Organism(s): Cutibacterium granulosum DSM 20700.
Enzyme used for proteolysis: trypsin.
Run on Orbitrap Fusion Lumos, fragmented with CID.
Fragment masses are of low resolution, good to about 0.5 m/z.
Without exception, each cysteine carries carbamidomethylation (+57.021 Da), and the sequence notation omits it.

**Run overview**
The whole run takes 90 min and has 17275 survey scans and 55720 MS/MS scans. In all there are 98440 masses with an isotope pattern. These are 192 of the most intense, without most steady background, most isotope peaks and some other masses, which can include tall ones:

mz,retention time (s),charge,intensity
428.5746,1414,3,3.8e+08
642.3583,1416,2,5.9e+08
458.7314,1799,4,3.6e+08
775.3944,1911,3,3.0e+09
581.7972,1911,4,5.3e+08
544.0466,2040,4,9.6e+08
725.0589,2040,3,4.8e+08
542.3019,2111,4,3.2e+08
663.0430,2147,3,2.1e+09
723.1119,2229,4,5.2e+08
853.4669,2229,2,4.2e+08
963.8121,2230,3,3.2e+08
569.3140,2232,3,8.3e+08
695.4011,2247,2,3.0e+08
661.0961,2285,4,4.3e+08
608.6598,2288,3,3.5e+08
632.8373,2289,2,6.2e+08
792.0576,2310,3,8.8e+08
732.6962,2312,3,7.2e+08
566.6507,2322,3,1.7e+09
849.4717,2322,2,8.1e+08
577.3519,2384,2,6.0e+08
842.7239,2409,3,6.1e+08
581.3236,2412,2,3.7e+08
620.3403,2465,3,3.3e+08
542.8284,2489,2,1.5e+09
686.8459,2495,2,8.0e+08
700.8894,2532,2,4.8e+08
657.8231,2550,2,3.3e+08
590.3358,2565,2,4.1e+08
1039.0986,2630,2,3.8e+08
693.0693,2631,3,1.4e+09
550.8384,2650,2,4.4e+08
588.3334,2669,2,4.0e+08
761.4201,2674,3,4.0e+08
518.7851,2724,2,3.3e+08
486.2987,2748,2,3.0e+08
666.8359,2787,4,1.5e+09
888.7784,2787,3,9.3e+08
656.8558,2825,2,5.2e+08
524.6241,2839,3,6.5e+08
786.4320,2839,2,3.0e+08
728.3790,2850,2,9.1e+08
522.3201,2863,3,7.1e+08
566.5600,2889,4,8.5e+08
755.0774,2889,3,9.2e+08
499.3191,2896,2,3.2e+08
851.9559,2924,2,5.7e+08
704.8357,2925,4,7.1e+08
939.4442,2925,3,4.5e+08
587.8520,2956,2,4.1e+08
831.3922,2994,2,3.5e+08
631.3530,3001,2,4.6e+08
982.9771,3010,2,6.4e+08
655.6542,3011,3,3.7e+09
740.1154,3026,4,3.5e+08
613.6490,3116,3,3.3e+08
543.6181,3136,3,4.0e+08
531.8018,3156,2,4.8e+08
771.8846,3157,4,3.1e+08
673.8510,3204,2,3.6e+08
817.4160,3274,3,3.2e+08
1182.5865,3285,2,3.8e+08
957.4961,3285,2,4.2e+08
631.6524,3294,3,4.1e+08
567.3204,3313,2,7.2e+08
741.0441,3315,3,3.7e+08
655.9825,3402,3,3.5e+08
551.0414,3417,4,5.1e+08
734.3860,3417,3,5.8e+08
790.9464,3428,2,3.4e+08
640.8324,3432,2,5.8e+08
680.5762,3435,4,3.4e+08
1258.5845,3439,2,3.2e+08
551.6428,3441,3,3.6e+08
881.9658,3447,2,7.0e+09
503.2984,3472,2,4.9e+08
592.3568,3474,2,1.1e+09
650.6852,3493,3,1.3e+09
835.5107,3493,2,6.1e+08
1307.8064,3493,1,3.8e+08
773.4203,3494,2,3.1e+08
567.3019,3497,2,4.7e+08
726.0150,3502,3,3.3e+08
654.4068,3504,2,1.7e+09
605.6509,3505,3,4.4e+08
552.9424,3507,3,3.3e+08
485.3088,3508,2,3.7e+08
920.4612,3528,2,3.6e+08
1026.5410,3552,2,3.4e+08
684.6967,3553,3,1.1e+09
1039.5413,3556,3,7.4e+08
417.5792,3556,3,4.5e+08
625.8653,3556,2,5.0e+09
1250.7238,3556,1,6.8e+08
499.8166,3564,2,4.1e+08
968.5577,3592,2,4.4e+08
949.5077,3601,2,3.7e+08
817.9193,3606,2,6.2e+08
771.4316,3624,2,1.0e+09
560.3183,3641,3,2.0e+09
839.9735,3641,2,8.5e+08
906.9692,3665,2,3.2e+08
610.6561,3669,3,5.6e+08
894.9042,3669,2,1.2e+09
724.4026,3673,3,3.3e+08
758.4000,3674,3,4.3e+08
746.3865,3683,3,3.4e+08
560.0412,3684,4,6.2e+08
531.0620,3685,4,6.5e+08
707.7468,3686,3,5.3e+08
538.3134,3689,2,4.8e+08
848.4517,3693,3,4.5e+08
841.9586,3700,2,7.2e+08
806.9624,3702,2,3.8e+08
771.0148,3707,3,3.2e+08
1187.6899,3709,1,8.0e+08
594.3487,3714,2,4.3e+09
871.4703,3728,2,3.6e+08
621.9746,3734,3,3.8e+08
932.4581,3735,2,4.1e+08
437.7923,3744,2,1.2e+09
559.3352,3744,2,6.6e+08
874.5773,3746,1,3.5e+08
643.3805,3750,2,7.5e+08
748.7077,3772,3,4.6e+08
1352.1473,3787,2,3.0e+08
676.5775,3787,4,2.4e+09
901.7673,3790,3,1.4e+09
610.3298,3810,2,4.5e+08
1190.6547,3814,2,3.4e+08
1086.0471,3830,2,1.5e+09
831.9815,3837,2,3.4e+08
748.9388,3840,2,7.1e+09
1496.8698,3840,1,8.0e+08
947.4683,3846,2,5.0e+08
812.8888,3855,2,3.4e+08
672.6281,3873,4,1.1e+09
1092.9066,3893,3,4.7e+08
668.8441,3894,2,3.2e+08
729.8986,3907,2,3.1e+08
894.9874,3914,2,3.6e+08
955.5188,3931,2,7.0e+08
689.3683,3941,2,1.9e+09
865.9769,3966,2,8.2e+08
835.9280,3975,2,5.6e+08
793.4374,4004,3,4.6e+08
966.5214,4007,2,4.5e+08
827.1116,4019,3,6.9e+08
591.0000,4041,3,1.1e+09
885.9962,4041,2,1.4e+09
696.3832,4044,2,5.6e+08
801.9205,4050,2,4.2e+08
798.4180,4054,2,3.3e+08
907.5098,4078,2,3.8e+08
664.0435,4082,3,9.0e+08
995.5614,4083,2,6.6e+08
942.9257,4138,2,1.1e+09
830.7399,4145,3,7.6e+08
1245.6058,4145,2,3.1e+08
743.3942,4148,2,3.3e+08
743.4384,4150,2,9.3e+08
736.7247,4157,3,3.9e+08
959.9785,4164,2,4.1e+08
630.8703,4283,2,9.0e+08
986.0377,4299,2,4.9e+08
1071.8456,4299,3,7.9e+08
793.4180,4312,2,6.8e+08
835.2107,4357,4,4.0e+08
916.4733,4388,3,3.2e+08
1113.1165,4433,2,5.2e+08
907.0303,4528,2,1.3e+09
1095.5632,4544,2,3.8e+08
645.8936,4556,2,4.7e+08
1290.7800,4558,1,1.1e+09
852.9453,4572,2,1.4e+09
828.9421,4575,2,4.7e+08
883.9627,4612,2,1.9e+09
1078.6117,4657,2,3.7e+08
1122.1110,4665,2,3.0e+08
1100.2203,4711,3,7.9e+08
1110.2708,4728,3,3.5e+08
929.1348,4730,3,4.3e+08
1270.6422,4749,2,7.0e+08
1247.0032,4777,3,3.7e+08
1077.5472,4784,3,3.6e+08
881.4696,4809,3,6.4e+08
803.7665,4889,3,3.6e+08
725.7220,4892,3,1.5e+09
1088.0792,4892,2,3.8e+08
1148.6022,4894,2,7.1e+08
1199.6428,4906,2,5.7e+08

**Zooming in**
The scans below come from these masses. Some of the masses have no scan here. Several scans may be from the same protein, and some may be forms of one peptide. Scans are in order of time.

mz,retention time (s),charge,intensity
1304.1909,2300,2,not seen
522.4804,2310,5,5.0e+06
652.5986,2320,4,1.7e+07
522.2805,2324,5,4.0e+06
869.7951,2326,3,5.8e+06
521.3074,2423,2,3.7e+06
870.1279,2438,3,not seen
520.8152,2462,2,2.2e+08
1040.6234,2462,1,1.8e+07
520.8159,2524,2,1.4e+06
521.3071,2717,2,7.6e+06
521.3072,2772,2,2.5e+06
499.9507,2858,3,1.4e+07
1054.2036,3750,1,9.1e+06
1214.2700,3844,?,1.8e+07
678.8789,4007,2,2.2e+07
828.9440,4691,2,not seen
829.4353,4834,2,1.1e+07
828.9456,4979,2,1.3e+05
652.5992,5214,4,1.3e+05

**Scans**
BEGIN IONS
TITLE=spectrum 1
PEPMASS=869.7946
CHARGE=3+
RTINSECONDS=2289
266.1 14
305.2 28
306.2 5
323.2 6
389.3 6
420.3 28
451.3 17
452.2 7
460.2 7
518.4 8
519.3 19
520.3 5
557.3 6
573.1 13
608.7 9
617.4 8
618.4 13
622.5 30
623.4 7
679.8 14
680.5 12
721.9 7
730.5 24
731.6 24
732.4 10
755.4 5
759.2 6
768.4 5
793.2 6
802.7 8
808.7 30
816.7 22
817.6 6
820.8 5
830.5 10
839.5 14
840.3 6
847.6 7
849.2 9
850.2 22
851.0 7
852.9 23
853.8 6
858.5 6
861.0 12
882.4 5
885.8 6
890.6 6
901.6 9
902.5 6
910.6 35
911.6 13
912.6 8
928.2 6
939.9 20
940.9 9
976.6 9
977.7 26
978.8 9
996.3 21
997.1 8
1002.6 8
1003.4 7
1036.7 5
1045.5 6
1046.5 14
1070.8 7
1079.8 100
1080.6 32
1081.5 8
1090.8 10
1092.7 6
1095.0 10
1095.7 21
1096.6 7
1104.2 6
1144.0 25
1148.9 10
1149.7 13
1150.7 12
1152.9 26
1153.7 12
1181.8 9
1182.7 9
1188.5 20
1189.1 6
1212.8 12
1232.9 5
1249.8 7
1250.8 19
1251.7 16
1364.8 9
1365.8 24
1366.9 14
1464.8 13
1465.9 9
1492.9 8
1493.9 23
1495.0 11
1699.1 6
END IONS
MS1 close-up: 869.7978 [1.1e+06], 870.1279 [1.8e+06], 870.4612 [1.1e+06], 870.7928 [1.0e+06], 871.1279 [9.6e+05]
Hits:
  GKHKPQYAPHVDTGDFVIVVNASK [secure, 99%]
From: Large ribosomal subunit protein uL13 (rplM, U1G9I8)
Labelled peaks: 305.2 [y3] | 518.4 [y5] | 617.4 [y6] | 976.6 [y9] | 1148.9 [y11] | 1249.8 [y12] | 1364.8 [y13] | 323.2 [b3] | 451.3 [b4] | 839.5 [b7] | 420.3 [b7(2+)] | 910.6 [b8] | 573.1 [b10(2+)] | 622.5 [b11(2+)] | 759.2 [b14(2+)] | 816.7 [b15(2+)] | 939.9 [b17(2+)] | 996.3 [b18(2+)] | 1045.5 [b19(2+)] | 1095.0 [b20(2+)] | 1036.7 [b19-18(2+)] | 730.5 [y7 or b13(2+)] | 840.3 [b7 isotope] | 911.6 [b8 isotope]

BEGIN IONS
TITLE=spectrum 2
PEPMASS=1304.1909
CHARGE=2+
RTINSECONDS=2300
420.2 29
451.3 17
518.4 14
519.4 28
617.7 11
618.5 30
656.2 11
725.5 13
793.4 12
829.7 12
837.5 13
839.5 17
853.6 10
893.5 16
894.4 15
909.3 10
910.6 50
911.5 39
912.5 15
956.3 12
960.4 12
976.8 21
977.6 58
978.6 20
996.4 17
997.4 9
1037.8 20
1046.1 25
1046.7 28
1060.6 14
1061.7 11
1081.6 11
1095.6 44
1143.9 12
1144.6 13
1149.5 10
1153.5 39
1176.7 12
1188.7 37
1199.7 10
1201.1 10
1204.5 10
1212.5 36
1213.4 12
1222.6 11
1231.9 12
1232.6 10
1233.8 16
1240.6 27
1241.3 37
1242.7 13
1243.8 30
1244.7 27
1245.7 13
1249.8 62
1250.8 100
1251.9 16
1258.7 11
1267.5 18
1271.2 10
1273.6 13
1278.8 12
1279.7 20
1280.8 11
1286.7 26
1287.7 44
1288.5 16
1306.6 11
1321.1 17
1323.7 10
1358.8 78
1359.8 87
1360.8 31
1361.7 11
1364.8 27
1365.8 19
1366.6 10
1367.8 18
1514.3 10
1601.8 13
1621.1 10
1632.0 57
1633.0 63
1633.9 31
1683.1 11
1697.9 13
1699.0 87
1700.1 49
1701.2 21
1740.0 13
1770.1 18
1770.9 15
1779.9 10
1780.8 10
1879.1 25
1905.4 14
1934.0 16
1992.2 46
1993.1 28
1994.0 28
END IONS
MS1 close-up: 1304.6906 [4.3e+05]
Same neutral mass as scan 1, at another charge and at about the same time. Recurring here: that scan's b4, b7, b8, y5, y12 and y13.
Hits:
  GKHKPQYAPHVDTGDFVIVVNASK [probable, 90%]
From: Large ribosomal subunit protein uL13 (rplM, U1G9I8)
Labelled peaks: 518.4 [y5] | 829.7 [y8] | 1249.8 [y12] | 1364.8 [y13] | 1697.9 [y16] | 451.3 [b4] | 839.5 [b7] | 910.6 [b8] | 1144.6 [b10] | 1243.8 [b11] | 1358.8 [b12] | 1632.0 [b15] | 893.5 [b8-17] | 1244.7 [b11 isotope] | 1365.8 [y13 isotope] | 1633.0 [b15 isotope]

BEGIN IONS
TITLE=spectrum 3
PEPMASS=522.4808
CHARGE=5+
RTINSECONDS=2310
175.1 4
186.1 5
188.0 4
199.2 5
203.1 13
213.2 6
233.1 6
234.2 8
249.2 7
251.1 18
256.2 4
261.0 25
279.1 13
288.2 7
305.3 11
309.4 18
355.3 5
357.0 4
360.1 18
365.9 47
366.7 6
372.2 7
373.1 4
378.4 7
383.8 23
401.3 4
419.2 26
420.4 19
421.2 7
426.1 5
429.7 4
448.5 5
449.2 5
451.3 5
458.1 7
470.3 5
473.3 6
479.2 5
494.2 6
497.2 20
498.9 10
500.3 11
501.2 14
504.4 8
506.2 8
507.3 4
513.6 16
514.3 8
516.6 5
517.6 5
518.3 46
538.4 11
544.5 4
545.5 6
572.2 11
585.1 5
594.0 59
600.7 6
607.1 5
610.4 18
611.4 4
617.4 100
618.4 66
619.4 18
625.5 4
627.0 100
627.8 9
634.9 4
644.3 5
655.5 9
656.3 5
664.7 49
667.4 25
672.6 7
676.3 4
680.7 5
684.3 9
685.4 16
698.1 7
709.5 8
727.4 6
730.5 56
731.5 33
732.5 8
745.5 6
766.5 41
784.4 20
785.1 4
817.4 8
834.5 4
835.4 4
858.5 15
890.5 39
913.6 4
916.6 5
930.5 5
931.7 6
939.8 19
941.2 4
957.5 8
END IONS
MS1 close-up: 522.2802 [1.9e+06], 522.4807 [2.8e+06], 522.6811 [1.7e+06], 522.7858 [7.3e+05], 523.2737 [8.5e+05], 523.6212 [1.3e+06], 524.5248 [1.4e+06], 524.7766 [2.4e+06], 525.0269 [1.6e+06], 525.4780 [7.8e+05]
Hits:
  GKHKPQYAPHVDTGDFVIVVNASK with an M+1 precursor [secure, 98%]
From: Large ribosomal subunit protein uL13 (rplM, U1G9I8)
Labelled peaks: 234.2 [y2] | 305.3 [y3] | 419.2 [y4] | 518.3 [y5] | 617.4 [y6] | 309.4 [y6(2+)] | 365.9 [y7(2+)] | 186.1 [b2] | 451.3 [b4] | 676.3 [b6] | 504.4 [b9(2+)] | 594.0 [b16(3+)] | 939.8 [b17(2+)] | 627.0 [b17(3+)] | 664.7 [b18(3+)] | 401.3 [y4-18] | 500.3 [y5-18] | 501.2 [y5-17] | 730.5 [y7 or b13(2+)]

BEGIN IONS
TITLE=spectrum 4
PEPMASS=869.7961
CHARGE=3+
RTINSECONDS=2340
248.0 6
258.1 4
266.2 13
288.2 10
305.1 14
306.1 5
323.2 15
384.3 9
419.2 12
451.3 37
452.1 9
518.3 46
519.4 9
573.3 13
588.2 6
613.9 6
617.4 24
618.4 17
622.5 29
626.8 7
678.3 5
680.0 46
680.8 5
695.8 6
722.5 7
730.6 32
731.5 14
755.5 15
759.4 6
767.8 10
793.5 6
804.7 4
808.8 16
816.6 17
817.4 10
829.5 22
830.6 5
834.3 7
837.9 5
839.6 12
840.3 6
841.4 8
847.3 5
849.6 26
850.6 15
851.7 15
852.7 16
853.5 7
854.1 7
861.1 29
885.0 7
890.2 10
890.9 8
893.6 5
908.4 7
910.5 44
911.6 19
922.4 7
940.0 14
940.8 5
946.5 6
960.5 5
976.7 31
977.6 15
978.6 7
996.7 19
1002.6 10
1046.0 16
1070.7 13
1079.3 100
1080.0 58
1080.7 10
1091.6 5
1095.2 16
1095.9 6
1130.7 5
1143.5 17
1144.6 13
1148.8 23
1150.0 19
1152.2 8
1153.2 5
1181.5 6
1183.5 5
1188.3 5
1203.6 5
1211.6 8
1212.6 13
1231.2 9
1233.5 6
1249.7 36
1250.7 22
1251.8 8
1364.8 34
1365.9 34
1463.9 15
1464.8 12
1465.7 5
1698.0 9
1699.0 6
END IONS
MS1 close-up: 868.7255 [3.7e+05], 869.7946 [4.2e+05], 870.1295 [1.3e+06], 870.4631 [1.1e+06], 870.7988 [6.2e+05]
The same neutral mass as scan 2, in a different charge state. Shared peaks include that scan's b4, b7, b8, y5, y8, y12, y13 and y16.
Hits:
  GKHKPQYAPHVDTGDFVIVVNASK [secure, 99%]
From: Large ribosomal subunit protein uL13 (rplM, U1G9I8)
Labelled peaks: 419.2 [y4] | 518.3 [y5] | 617.4 [y6] | 829.5 [y8] | 976.7 [y9] | 1091.6 [y10] | 1148.8 [y11] | 1249.7 [y12] | 1364.8 [y13] | 1463.9 [y14] | 1698.0 [y16] | 849.6 [y16(2+)] | 885.0 [y17(2+)] | 1079.3 [y20(2+)] | 1211.6 [y22(2+)] | 323.2 [b3] | 451.3 [b4] | 839.6 [b7] | 910.5 [b8] | 622.5 [b11(2+)] | 680.0 [b12(2+)] | 816.6 [b15(2+)] | 890.2 [b16(2+)] | 940.0 [b17(2+)] | 1046.0 [b19(2+)] | 1095.2 [b20(2+)] | 1152.2 [b21(2+)] | 1231.2 [b23(2+)] | 288.2 [y3-17] | 1130.7 [y11-18] | 893.6 [b8-17] | 305.1 [y3 or b3-18] | 730.6 [y7 or b13(2+)] | 452.1 [b4 isotope] | 519.4 [y5 isotope] | 830.6 [y8 isotope] | 911.6 [b8 isotope] | 977.6 [y9 isotope] | 1250.7 [y12 isotope] | 1365.9 [y13 isotope] | 1464.8 [y14 isotope] | 1699.0 [y16 isotope]

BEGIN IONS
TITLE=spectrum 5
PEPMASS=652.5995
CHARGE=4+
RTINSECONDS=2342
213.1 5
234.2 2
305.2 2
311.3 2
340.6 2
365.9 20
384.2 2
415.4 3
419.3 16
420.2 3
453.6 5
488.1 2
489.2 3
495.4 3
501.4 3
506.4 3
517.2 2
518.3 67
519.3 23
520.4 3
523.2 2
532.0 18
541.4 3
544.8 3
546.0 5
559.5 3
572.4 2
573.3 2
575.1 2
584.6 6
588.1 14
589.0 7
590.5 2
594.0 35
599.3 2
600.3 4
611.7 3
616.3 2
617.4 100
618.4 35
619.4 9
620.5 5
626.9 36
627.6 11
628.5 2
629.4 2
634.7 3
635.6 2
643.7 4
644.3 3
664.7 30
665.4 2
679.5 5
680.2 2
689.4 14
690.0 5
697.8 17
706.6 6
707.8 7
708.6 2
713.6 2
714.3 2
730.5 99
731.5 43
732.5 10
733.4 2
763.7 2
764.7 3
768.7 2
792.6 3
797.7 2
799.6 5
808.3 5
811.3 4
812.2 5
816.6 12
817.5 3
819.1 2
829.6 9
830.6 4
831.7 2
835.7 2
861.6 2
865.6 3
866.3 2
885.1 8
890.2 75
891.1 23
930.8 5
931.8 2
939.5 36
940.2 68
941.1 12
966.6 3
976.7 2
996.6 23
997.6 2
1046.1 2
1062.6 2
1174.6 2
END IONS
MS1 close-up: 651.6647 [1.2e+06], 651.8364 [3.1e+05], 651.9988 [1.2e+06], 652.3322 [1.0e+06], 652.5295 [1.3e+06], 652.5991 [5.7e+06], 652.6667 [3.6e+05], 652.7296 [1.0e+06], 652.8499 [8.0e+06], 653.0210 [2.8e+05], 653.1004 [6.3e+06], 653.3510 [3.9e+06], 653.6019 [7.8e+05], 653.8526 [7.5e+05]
Same neutral mass as scan 4, in a different charge state and at about the same time. Shared peaks include that scan's b16(2+), b17(2+), y4, y5, y6, y8, y9 and y17(2+).
Hits:
  GKHKPQYAPHVDTGDFVIVVNASK [secure, 99%]
From: Large ribosomal subunit protein uL13 (rplM, U1G9I8)
Labelled peaks: 419.3 [y4] | 518.3 [y5] | 617.4 [y6] | 730.5 [y7] | 365.9 [y7(2+)] | 829.6 [y8] | 976.7 [y9] | 885.1 [y17(2+)] | 966.6 [y18(2+)] | 816.6 [b15(2+)] | 890.2 [b16(2+)] | 594.0 [b16(3+)] | 939.5 [b17(2+)] | 626.9 [b17(3+)] | 664.7 [b18(3+)] | 697.8 [b19(3+)] | 600.3 [y6-17] | 519.3 [y5 isotope] | 618.4 [y6 isotope] | 731.5 [y7 isotope] | 830.6 [y8 isotope]

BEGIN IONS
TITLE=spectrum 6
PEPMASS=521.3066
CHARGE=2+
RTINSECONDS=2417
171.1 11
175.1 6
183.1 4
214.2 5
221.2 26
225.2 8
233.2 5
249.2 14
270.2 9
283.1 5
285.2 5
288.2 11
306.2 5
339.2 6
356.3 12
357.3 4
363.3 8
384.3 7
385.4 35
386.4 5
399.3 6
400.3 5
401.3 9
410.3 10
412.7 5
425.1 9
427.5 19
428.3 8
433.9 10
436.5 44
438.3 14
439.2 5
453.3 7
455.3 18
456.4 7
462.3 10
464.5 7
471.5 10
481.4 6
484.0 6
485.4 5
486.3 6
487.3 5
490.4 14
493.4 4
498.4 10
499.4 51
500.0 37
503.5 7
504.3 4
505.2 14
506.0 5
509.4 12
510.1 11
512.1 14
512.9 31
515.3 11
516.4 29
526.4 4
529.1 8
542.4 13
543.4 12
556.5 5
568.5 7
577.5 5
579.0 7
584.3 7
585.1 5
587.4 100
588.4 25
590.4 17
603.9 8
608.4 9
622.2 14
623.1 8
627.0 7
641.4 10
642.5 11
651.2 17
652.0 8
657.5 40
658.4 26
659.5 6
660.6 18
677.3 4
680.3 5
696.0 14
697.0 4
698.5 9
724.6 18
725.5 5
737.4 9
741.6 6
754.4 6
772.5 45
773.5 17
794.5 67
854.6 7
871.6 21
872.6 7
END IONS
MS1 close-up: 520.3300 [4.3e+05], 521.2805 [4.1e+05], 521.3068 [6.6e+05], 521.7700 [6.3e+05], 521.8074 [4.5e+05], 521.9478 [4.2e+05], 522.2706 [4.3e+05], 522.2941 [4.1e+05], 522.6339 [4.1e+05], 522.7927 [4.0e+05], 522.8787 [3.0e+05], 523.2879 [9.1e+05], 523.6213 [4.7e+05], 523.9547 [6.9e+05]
Hits:
  VAVNAAN(deam)LLR [probable, 95%]
From: Large ribosomal subunit protein uL13 (rplM, U1G9I8)
Labelled peaks: 175.1 [y1] | 288.2 [y2] | 401.3 [y3] | 516.4 [y4] | 587.4 [y5] | 658.4 [y6] | 772.5 [y7] | 871.6 [y8] | 436.5 [y8(2+)] | 171.1 [b2] | 270.2 [b3] | 384.3 [b4] | 455.3 [b5] | 526.4 [b6] | 754.4 [b8] | 499.4 [y4-17] | 854.6 [y8-17] | 438.3 [b5-17] | 509.4 [b6-17] | 737.4 [b8-17] | 356.3 [a4] | 641.4 [b7 or y6-17] | 439.2 [b5-17 isotope] | 456.4 [b5 isotope] | 588.4 [y5 isotope] | 659.5 [y6 isotope] | 773.5 [y7 isotope] | 872.6 [y8 isotope]

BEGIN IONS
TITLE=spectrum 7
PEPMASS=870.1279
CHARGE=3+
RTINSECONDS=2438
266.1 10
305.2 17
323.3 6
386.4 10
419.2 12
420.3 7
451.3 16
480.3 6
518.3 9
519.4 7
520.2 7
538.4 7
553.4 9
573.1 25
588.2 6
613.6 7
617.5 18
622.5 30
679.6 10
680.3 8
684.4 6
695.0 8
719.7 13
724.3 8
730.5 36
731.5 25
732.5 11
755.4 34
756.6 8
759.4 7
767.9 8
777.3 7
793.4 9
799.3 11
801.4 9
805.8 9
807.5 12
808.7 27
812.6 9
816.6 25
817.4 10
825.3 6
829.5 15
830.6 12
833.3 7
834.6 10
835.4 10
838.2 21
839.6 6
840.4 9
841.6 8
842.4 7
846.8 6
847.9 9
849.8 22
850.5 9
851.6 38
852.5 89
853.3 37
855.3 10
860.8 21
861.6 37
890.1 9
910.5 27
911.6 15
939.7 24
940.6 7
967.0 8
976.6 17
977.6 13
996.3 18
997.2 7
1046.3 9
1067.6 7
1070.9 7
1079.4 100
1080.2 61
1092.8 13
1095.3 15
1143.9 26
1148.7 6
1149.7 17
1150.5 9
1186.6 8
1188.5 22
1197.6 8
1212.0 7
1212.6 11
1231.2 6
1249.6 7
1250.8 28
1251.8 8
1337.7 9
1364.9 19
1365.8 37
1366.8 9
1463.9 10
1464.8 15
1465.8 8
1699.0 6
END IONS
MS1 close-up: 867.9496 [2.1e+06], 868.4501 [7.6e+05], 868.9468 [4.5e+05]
Hits: unidentified

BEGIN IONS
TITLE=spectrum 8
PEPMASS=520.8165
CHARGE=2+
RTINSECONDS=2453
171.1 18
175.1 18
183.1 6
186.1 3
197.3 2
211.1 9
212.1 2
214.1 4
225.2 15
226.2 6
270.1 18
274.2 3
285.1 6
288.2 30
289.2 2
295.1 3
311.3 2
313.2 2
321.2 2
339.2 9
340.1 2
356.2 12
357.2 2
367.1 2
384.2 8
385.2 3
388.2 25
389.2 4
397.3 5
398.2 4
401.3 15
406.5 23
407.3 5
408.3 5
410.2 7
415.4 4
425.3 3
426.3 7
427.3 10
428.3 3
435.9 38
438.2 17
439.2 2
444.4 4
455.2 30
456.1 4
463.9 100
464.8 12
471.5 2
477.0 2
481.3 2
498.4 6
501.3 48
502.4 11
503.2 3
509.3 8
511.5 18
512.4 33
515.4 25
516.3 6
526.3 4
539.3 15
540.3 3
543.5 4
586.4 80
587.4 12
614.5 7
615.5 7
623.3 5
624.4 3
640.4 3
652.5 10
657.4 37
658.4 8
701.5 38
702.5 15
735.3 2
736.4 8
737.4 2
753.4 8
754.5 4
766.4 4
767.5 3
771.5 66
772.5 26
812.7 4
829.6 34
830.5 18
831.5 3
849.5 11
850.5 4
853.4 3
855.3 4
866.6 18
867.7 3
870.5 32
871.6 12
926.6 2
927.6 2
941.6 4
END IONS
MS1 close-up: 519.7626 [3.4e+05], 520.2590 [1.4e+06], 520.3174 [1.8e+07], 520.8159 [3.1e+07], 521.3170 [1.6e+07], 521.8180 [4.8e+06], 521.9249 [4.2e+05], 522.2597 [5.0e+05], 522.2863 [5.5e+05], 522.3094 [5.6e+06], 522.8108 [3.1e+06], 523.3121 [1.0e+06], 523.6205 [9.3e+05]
Compared with scan 6, the neutral mass is about 0.98 Da lighter. The peaks in common include that scan's b2, b3, b4, b5, b6, y1, y2 and y3.
Hits:
  VAVNAANLLR [secure, 99%]
From: Large ribosomal subunit protein uL13 (rplM, U1G9I8)
Labelled peaks: 175.1 [y1] | 288.2 [y2] | 401.3 [y3] | 515.4 [y4] | 586.4 [y5] | 657.4 [y6] | 771.5 [y7] | 870.5 [y8] | 435.9 [y8(2+)] | 941.6 [y9] | 171.1 [b2] | 270.1 [b3] | 384.2 [b4] | 455.2 [b5] | 526.3 [b6] | 753.4 [b8] | 866.6 [b9] | 438.2 [b5-17] | 509.3 [b6-17] | 623.3 [b7-17] | 735.3 [b8-18] | 736.4 [b8-17] | 849.5 [b9-17] | 356.2 [a4] | 385.2 [b4 isotope] | 439.2 [b5-17 isotope] | 456.1 [b5 isotope] | 516.3 [y4 isotope] | 587.4 [y5 isotope] | 658.4 [y6 isotope] | 737.4 [b8-17 isotope] | 772.5 [y7 isotope] | 850.5 [b9-17 isotope] | 867.7 [b9 isotope] | 871.6 [y8 isotope]

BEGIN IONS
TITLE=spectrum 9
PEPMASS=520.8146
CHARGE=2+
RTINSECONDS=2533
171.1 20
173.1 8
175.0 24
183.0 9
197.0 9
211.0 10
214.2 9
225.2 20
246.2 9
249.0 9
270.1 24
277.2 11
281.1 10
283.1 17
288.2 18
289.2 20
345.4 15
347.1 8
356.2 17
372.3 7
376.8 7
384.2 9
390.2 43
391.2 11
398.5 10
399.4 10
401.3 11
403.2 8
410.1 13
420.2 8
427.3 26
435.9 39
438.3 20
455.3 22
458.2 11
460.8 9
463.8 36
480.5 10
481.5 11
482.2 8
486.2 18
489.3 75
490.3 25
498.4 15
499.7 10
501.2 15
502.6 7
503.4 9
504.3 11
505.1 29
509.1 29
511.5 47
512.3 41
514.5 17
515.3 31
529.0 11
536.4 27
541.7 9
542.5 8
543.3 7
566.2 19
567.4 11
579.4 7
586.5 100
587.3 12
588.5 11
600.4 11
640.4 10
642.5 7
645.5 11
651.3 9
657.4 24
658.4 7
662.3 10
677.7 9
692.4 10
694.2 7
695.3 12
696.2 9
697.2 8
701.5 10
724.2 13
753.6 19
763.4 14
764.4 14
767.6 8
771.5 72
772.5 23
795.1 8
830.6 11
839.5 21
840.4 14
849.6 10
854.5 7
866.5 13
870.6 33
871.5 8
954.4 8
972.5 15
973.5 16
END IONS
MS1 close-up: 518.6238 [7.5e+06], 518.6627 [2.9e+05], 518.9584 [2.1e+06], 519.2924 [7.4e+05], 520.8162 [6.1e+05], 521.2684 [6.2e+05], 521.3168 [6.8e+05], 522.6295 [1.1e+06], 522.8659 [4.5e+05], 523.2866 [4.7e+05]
The same precursor as scan 8. Recurring here: that scan's y2, y3, y4, y5, y6, y7, y8 and y8(2+).
Hits:
  VAVNAANLLR [secure, 99%]
From: Large ribosomal subunit protein uL13 (rplM, U1G9I8)
Labelled peaks: 175.0 [y1] | 288.2 [y2] | 401.3 [y3] | 515.3 [y4] | 586.5 [y5] | 657.4 [y6] | 771.5 [y7] | 870.6 [y8] | 435.9 [y8(2+)] | 171.1 [b2] | 270.1 [b3] | 384.2 [b4] | 455.3 [b5] | 866.5 [b9] | 356.2 [a4] | 640.4 [b7 or y6-17] | 511.5 [parent-18(2+)] | 587.3 [y5 isotope] | 658.4 [y6 isotope] | 772.5 [y7 isotope] | 871.5 [y8 isotope]

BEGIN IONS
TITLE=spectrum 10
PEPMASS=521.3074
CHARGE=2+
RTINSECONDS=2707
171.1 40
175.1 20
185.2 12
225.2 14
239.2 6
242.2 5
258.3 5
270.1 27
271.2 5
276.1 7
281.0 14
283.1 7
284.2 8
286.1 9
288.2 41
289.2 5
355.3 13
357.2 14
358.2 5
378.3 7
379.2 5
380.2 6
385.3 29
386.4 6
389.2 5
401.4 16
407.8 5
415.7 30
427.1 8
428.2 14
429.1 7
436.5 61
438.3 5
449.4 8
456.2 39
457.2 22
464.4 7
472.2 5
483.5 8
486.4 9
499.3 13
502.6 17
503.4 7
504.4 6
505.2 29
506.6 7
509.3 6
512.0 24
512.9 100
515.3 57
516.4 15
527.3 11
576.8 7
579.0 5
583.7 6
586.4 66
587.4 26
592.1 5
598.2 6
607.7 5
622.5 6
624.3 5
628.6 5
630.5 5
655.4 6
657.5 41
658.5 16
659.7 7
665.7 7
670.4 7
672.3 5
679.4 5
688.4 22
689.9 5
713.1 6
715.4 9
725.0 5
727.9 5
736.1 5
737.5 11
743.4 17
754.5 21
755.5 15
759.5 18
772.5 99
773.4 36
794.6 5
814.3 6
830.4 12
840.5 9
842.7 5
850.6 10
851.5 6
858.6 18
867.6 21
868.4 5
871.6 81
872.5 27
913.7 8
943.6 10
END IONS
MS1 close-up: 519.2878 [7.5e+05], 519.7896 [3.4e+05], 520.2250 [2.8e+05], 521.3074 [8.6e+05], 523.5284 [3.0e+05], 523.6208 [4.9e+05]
Same precursor as scan 6, but 5 min later. A modification may sit on another residue here, which would move the fragments between the two sites. Recurring here: that scan's b3, b8, y1, y2, y3, y7, y8 and y8(2+).
Hits:
  VAVN(deam)AANLLR [secure, 99%]
From: Large ribosomal subunit protein uL13 (rplM, U1G9I8)
Labelled peaks: 175.1 [y1] | 288.2 [y2] | 401.4 [y3] | 515.3 [y4] | 586.4 [y5] | 657.5 [y6] | 772.5 [y7] | 871.6 [y8] | 436.5 [y8(2+)] | 171.1 [b2] | 270.1 [b3] | 385.3 [b4] | 456.2 [b5] | 527.3 [b6] | 754.5 [b8] | 867.6 [b9] | 438.3 [b5-18] | 509.3 [b6-18] | 624.3 [b7-17] | 737.5 [b8-17] | 850.6 [b9-17] | 242.2 [a3] | 357.2 [a4] | 386.4 [b4 isotope] | 516.4 [y4 isotope] | 587.4 [y5 isotope] | 658.5 [y6 isotope] | 773.4 [y7 isotope] | 851.5 [b9-17 isotope] | 868.4 [b9 isotope] | 872.5 [y8 isotope]

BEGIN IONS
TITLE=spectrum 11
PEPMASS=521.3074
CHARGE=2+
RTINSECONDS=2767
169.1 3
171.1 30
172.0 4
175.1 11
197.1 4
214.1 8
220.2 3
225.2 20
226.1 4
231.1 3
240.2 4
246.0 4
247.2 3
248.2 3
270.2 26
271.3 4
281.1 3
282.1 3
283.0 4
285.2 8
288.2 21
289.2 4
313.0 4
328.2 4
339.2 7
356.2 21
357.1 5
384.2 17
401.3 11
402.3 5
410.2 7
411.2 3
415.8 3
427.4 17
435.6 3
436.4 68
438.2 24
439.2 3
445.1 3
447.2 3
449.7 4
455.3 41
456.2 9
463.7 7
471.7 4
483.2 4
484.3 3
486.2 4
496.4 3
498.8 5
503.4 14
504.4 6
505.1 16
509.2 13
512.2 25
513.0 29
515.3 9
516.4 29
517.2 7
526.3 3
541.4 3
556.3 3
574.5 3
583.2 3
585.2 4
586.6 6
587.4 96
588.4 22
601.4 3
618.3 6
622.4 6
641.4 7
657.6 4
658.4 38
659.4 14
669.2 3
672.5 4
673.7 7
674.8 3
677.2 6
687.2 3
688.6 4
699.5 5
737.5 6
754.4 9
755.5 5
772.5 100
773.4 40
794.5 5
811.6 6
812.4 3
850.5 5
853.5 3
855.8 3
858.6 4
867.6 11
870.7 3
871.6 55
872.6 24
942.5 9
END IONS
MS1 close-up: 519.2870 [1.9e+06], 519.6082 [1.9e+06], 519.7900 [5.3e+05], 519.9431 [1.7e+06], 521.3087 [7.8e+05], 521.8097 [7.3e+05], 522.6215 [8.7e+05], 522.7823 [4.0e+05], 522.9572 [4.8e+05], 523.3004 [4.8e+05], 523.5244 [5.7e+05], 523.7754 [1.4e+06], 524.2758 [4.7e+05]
The same precursor as scan 10. A modification may sit on another residue here, which would move the fragments between the two sites. Recurring here: scan 10's b8, b9, y1, y2, y3, y7, y8 and y8(2+).
Hits:
  VAVNAAN(deam)LLR [probable, 95%]
From: Large ribosomal subunit protein uL13 (rplM, U1G9I8)
Labelled peaks: 175.1 [y1] | 288.2 [y2] | 401.3 [y3] | 516.4 [y4] | 587.4 [y5] | 658.4 [y6] | 772.5 [y7] | 871.6 [y8] | 436.4 [y8(2+)] | 942.5 [y9] | 171.1 [b2] | 270.2 [b3] | 384.2 [b4] | 455.3 [b5] | 526.3 [b6] | 754.4 [b8] | 867.6 [b9] | 438.2 [b5-17] | 509.2 [b6-17] | 737.5 [b8-17] | 850.5 [b9-17] | 356.2 [a4] | 512.2 [parent-18(2+)] | 439.2 [b5-17 isotope] | 456.2 [b5 isotope] | 517.2 [y4 isotope] | 588.4 [y5 isotope] | 659.4 [y6 isotope] | 773.4 [y7 isotope] | 872.6 [y8 isotope]

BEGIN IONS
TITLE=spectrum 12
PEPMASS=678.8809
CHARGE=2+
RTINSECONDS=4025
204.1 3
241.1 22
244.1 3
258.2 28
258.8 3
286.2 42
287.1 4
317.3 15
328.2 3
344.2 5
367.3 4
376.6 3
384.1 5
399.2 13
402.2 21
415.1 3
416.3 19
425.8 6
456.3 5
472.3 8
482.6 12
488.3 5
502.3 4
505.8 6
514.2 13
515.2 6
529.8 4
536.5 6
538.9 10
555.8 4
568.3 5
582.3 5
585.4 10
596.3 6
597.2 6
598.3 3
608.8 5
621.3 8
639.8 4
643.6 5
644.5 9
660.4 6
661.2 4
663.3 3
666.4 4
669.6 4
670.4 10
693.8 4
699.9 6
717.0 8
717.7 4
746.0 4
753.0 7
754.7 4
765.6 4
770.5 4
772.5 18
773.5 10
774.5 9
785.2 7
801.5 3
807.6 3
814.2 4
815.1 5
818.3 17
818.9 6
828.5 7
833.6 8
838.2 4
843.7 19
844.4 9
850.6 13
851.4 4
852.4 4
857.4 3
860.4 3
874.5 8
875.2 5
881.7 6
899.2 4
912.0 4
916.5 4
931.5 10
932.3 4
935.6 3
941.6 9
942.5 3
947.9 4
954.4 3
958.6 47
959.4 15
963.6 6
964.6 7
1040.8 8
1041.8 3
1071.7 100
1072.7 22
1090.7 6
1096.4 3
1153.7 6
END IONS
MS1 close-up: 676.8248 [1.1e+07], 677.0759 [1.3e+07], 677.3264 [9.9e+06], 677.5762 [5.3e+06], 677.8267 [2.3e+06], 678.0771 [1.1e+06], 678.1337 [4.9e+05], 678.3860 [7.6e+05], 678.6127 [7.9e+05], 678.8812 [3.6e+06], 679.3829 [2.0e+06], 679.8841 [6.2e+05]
Hits:
  WVIDAQDIVLGK [secure, 99%]
From: Large ribosomal subunit protein uL13 (rplM, U1G9I8)
Labelled peaks: 317.3 [y3] | 416.3 [y4] | 644.5 [y6] | 772.5 [y7] | 843.7 [y8] | 958.6 [y9] | 1071.7 [y10] | 286.2 [b2] | 399.2 [b3] | 585.4 [b5] | 828.5 [b7] | 941.6 [b8] | 258.2 [a2] | 773.5 [y7 isotope] | 942.5 [b8 isotope] | 959.4 [y9 isotope] | 1072.7 [y10 isotope]

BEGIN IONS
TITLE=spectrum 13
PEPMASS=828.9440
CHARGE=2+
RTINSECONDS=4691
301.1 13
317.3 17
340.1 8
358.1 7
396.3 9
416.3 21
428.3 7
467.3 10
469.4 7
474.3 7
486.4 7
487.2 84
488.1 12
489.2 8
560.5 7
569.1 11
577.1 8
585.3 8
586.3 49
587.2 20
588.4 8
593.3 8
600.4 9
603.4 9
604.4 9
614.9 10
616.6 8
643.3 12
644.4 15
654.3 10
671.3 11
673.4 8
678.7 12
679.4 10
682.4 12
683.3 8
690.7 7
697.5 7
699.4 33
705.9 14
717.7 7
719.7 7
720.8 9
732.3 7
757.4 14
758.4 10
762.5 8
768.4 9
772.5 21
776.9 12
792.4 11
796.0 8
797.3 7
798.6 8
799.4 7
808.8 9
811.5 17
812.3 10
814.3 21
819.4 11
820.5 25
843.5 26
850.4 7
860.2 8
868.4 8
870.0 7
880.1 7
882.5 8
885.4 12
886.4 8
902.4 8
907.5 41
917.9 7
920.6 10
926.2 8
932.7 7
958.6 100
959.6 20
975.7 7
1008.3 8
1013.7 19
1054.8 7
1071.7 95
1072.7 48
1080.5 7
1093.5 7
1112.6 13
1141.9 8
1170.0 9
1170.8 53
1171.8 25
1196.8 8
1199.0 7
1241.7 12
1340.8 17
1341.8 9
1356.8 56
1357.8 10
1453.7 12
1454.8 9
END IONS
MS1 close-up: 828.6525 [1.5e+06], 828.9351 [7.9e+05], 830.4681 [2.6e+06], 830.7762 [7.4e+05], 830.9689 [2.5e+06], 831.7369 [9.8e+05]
Compared with scan 12, this peptide measures about 300.13 Da heavier. The peaks in common include scan 12's y3, y4, y6, y7, y8, y9 and y10. Shifted by that mass: scan 12's b2 to 586.3 (b4 here), b3 to 699.4 (b5 here), b5 to 885.4 (b7 here), b8 to 1241.7 (b10 here).
Hits:
  NWWVIDAQDIVLGK [secure, 99%]
From: Large ribosomal subunit protein uL13 (rplM, U1G9I8)
Labelled peaks: 317.3 [y3] | 416.3 [y4] | 644.4 [y6] | 772.5 [y7] | 843.5 [y8] | 958.6 [y9] | 1071.7 [y10] | 1170.8 [y11] | 1356.8 [y12] | 301.1 [b2] | 487.2 [b3] | 586.3 [b4] | 699.4 [b5] | 814.3 [b6] | 885.4 [b7] | 1013.7 [b8] | 1241.7 [b10] | 1340.8 [b11] | 1453.7 [b12] | 469.4 [b3-18] | 682.4 [b5-17] | 797.3 [b6-17] | 868.4 [b7-17] | 671.3 [a5] | 488.1 [b3 isotope] | 587.2 [b4 isotope] | 886.4 [b7 isotope] | 959.6 [y9 isotope] | 1072.7 [y10 isotope] | 1171.8 [y11 isotope] | 1341.8 [b11 isotope] | 1357.8 [y12 isotope] | 1454.8 [b12 isotope]

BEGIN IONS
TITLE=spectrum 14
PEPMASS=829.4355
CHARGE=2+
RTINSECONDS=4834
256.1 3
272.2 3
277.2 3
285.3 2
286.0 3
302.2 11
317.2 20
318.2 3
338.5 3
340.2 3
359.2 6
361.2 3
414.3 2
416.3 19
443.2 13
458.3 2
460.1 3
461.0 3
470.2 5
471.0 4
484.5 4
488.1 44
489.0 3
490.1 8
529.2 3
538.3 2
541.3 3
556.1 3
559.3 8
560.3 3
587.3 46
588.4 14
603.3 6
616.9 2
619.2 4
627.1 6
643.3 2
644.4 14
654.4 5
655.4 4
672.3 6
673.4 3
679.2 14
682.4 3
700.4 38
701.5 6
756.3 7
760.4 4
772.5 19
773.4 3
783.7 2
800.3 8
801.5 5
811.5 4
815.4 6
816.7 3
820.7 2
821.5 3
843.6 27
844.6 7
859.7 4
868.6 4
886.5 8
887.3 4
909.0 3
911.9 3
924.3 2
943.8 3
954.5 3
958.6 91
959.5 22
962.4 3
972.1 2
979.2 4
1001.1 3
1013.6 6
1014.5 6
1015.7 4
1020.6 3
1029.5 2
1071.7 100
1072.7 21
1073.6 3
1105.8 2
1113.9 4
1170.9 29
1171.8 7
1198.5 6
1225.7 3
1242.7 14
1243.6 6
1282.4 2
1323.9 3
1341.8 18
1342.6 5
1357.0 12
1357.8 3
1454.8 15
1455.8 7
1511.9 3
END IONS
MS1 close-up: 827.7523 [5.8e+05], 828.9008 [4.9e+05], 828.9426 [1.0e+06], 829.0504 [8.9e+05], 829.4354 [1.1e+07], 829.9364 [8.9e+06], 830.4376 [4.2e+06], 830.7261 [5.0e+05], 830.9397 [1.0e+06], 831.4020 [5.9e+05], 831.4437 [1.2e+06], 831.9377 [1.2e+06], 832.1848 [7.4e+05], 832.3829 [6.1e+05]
Relative to scan 13, the neutral mass is about 0.98 Da heavier. The peaks in common include scan 13's y4, y6, y7, y8, y9, y10, y11 and y12.
Hits:
  N(deam)WWVIDAQDIVLGK [secure, 98%]
From: Large ribosomal subunit protein uL13 (rplM, U1G9I8)
Labelled peaks: 317.2 [y3] | 416.3 [y4] | 644.4 [y6] | 772.5 [y7] | 843.6 [y8] | 958.6 [y9] | 1071.7 [y10] | 1170.9 [y11] | 1357.0 [y12] | 679.2 [y12(2+)] | 302.2 [b2] | 488.1 [b3] | 587.3 [b4] | 700.4 [b5] | 815.4 [b6] | 886.5 [b7] | 1014.5 [b8] | 1242.7 [b10] | 1341.8 [b11] | 1454.8 [b12] | 1511.9 [b13] | 470.2 [b3-18] | 682.4 [b5-18] | 1225.7 [b10-17] | 559.3 [a4] | 672.3 [a5] | 489.0 [b3 isotope] | 588.4 [b4 isotope] | 701.5 [b5 isotope] | 773.4 [y7 isotope] | 844.6 [y8 isotope] | 887.3 [b7 isotope] | 959.5 [y9 isotope] | 1072.7 [y10 isotope] | 1171.8 [y11 isotope] | 1243.6 [b10 isotope] | 1342.6 [b11 isotope] | 1357.8 [y12 isotope] | 1455.8 [b12 isotope]

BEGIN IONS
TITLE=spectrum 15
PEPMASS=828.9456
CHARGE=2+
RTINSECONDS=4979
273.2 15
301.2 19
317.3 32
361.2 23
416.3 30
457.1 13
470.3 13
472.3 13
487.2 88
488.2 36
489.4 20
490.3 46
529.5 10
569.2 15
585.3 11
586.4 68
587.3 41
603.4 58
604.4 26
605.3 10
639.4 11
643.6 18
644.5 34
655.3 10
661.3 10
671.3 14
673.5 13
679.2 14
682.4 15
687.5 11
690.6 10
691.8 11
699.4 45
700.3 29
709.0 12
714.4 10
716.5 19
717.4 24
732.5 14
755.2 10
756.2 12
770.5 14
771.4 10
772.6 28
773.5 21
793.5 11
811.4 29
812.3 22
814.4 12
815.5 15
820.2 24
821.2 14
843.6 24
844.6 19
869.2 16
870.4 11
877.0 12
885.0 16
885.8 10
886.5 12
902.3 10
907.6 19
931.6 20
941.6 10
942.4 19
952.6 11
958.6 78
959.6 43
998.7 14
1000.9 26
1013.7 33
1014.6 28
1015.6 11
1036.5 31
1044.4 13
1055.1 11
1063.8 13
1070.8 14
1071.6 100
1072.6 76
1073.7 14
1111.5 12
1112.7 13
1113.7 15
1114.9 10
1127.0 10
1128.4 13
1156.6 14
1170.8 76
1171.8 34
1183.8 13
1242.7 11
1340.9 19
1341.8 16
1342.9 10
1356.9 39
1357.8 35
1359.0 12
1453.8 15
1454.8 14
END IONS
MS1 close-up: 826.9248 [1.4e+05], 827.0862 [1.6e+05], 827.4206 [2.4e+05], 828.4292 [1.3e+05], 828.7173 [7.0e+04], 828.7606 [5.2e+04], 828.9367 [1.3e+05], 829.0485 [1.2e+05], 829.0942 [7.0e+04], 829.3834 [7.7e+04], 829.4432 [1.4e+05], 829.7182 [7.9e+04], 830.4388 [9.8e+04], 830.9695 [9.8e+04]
Same precursor as scan 13, but 5 min later. Recurring here: scan 13's y4, y6, y7, y8, y9, y10, y11 and y12.
Hits:
  NWWVIDAQDIVLGK [secure, 99%]
From: Large ribosomal subunit protein uL13 (rplM, U1G9I8)
Labelled peaks: 317.3 [y3] | 416.3 [y4] | 529.5 [y5] | 644.5 [y6] | 772.6 [y7] | 843.6 [y8] | 958.6 [y9] | 1071.6 [y10] | 1170.8 [y11] | 1356.9 [y12] | 301.2 [b2] | 487.2 [b3] | 586.4 [b4] | 699.4 [b5] | 814.4 [b6] | 1013.7 [b8] | 1453.8 [b12] | 470.3 [b3-17] | 569.2 [b4-17] | 682.4 [b5-17] | 1111.5 [b9-17] | 273.2 [a2] | 820.2 [parent-18(2+)] | 488.2 [b3 isotope] | 959.6 [y9 isotope] | 1072.6 [y10 isotope] | 1171.8 [y11 isotope] | 1357.8 [y12 isotope] | 1454.8 [b12 isotope]

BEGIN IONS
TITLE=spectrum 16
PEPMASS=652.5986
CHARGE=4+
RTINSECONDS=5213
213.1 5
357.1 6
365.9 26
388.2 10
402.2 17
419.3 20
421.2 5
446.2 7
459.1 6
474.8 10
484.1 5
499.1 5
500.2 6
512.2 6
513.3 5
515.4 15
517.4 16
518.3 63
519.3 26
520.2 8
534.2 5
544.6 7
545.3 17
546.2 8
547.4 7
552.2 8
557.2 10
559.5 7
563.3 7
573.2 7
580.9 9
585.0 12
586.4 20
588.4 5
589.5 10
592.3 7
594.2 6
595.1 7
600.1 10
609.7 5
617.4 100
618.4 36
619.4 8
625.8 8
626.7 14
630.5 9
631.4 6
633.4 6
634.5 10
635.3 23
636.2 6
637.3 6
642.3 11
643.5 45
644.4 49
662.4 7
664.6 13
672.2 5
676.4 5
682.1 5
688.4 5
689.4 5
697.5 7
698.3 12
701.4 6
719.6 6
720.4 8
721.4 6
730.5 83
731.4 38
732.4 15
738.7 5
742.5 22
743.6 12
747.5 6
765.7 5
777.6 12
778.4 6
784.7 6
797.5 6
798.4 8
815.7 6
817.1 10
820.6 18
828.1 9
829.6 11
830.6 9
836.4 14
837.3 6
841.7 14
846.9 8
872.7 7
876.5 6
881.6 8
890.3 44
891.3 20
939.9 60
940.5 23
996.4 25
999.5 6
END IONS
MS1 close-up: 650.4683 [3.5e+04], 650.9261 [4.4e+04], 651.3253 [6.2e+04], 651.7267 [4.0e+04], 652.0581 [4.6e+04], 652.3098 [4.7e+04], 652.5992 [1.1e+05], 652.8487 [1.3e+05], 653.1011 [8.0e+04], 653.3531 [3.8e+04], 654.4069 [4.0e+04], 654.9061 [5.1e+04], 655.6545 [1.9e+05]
The same neutral mass as scan 4, at another charge, but 48 min later. The peaks in common include scan 4's b16(2+), b17(2+), y4, y5, y6 and y8.
Hits:
  GKHKPQYAPHVDTGDFVIVVNASK [secure, 99%]
From: Large ribosomal subunit protein uL13 (rplM, U1G9I8)
Labelled peaks: 419.3 [y4] | 518.3 [y5] | 617.4 [y6] | 365.9 [y7(2+)] | 829.6 [y8] | 625.8 [y12(2+)] | 676.4 [b6] | 890.3 [b16(2+)] | 939.9 [b17(2+)] | 996.4 [b18(2+)] | 664.6 [b18(3+)] | 402.2 [y4-17] | 730.5 [y7 or b13(2+)] | 519.3 [y5 isotope] | 618.4 [y6 isotope]

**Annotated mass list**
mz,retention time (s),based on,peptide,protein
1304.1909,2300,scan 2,GKHKPQYAPHVDTGDFVIVVNASK,rplM
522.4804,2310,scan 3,GKHKPQYAPHVDTGDFVIVVNASK with an M+1 precursor,rplM
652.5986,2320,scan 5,GKHKPQYAPHVDTGDFVIVVNASK,rplM
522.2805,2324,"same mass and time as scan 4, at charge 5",GKHKPQYAPHVDTGDFVIVVNASK,rplM
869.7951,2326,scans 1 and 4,GKHKPQYAPHVDTGDFVIVVNASK,rplM
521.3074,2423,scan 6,VAVNAAN(deam)LLR,rplM
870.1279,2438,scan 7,unassigned,-
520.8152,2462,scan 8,VAVNAANLLR,rplM
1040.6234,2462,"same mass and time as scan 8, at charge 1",VAVNAANLLR,rplM
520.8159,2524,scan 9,VAVNAANLLR,rplM
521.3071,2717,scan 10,VAVN(deam)AANLLR,rplM
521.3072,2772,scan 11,VAVNAAN(deam)LLR,rplM
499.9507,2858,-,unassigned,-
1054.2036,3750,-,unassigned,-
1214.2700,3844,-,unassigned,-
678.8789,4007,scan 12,WVIDAQDIVLGK,rplM
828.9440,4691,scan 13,NWWVIDAQDIVLGK,rplM
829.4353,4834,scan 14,N(deam)WWVIDAQDIVLGK,rplM
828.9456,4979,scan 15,NWWVIDAQDIVLGK,rplM
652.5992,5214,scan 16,GKHKPQYAPHVDTGDFVIVVNASK,rplM

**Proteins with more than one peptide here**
- Scans 1, 2, 3, 4, 5, 6, 8, 9, 10, 11, 12, 13, 14, 15 and 16: 4 peptides of Large ribosomal subunit protein uL13 (rplM, U1G9I8). These scans cover residues 14-61 of its 147 residues.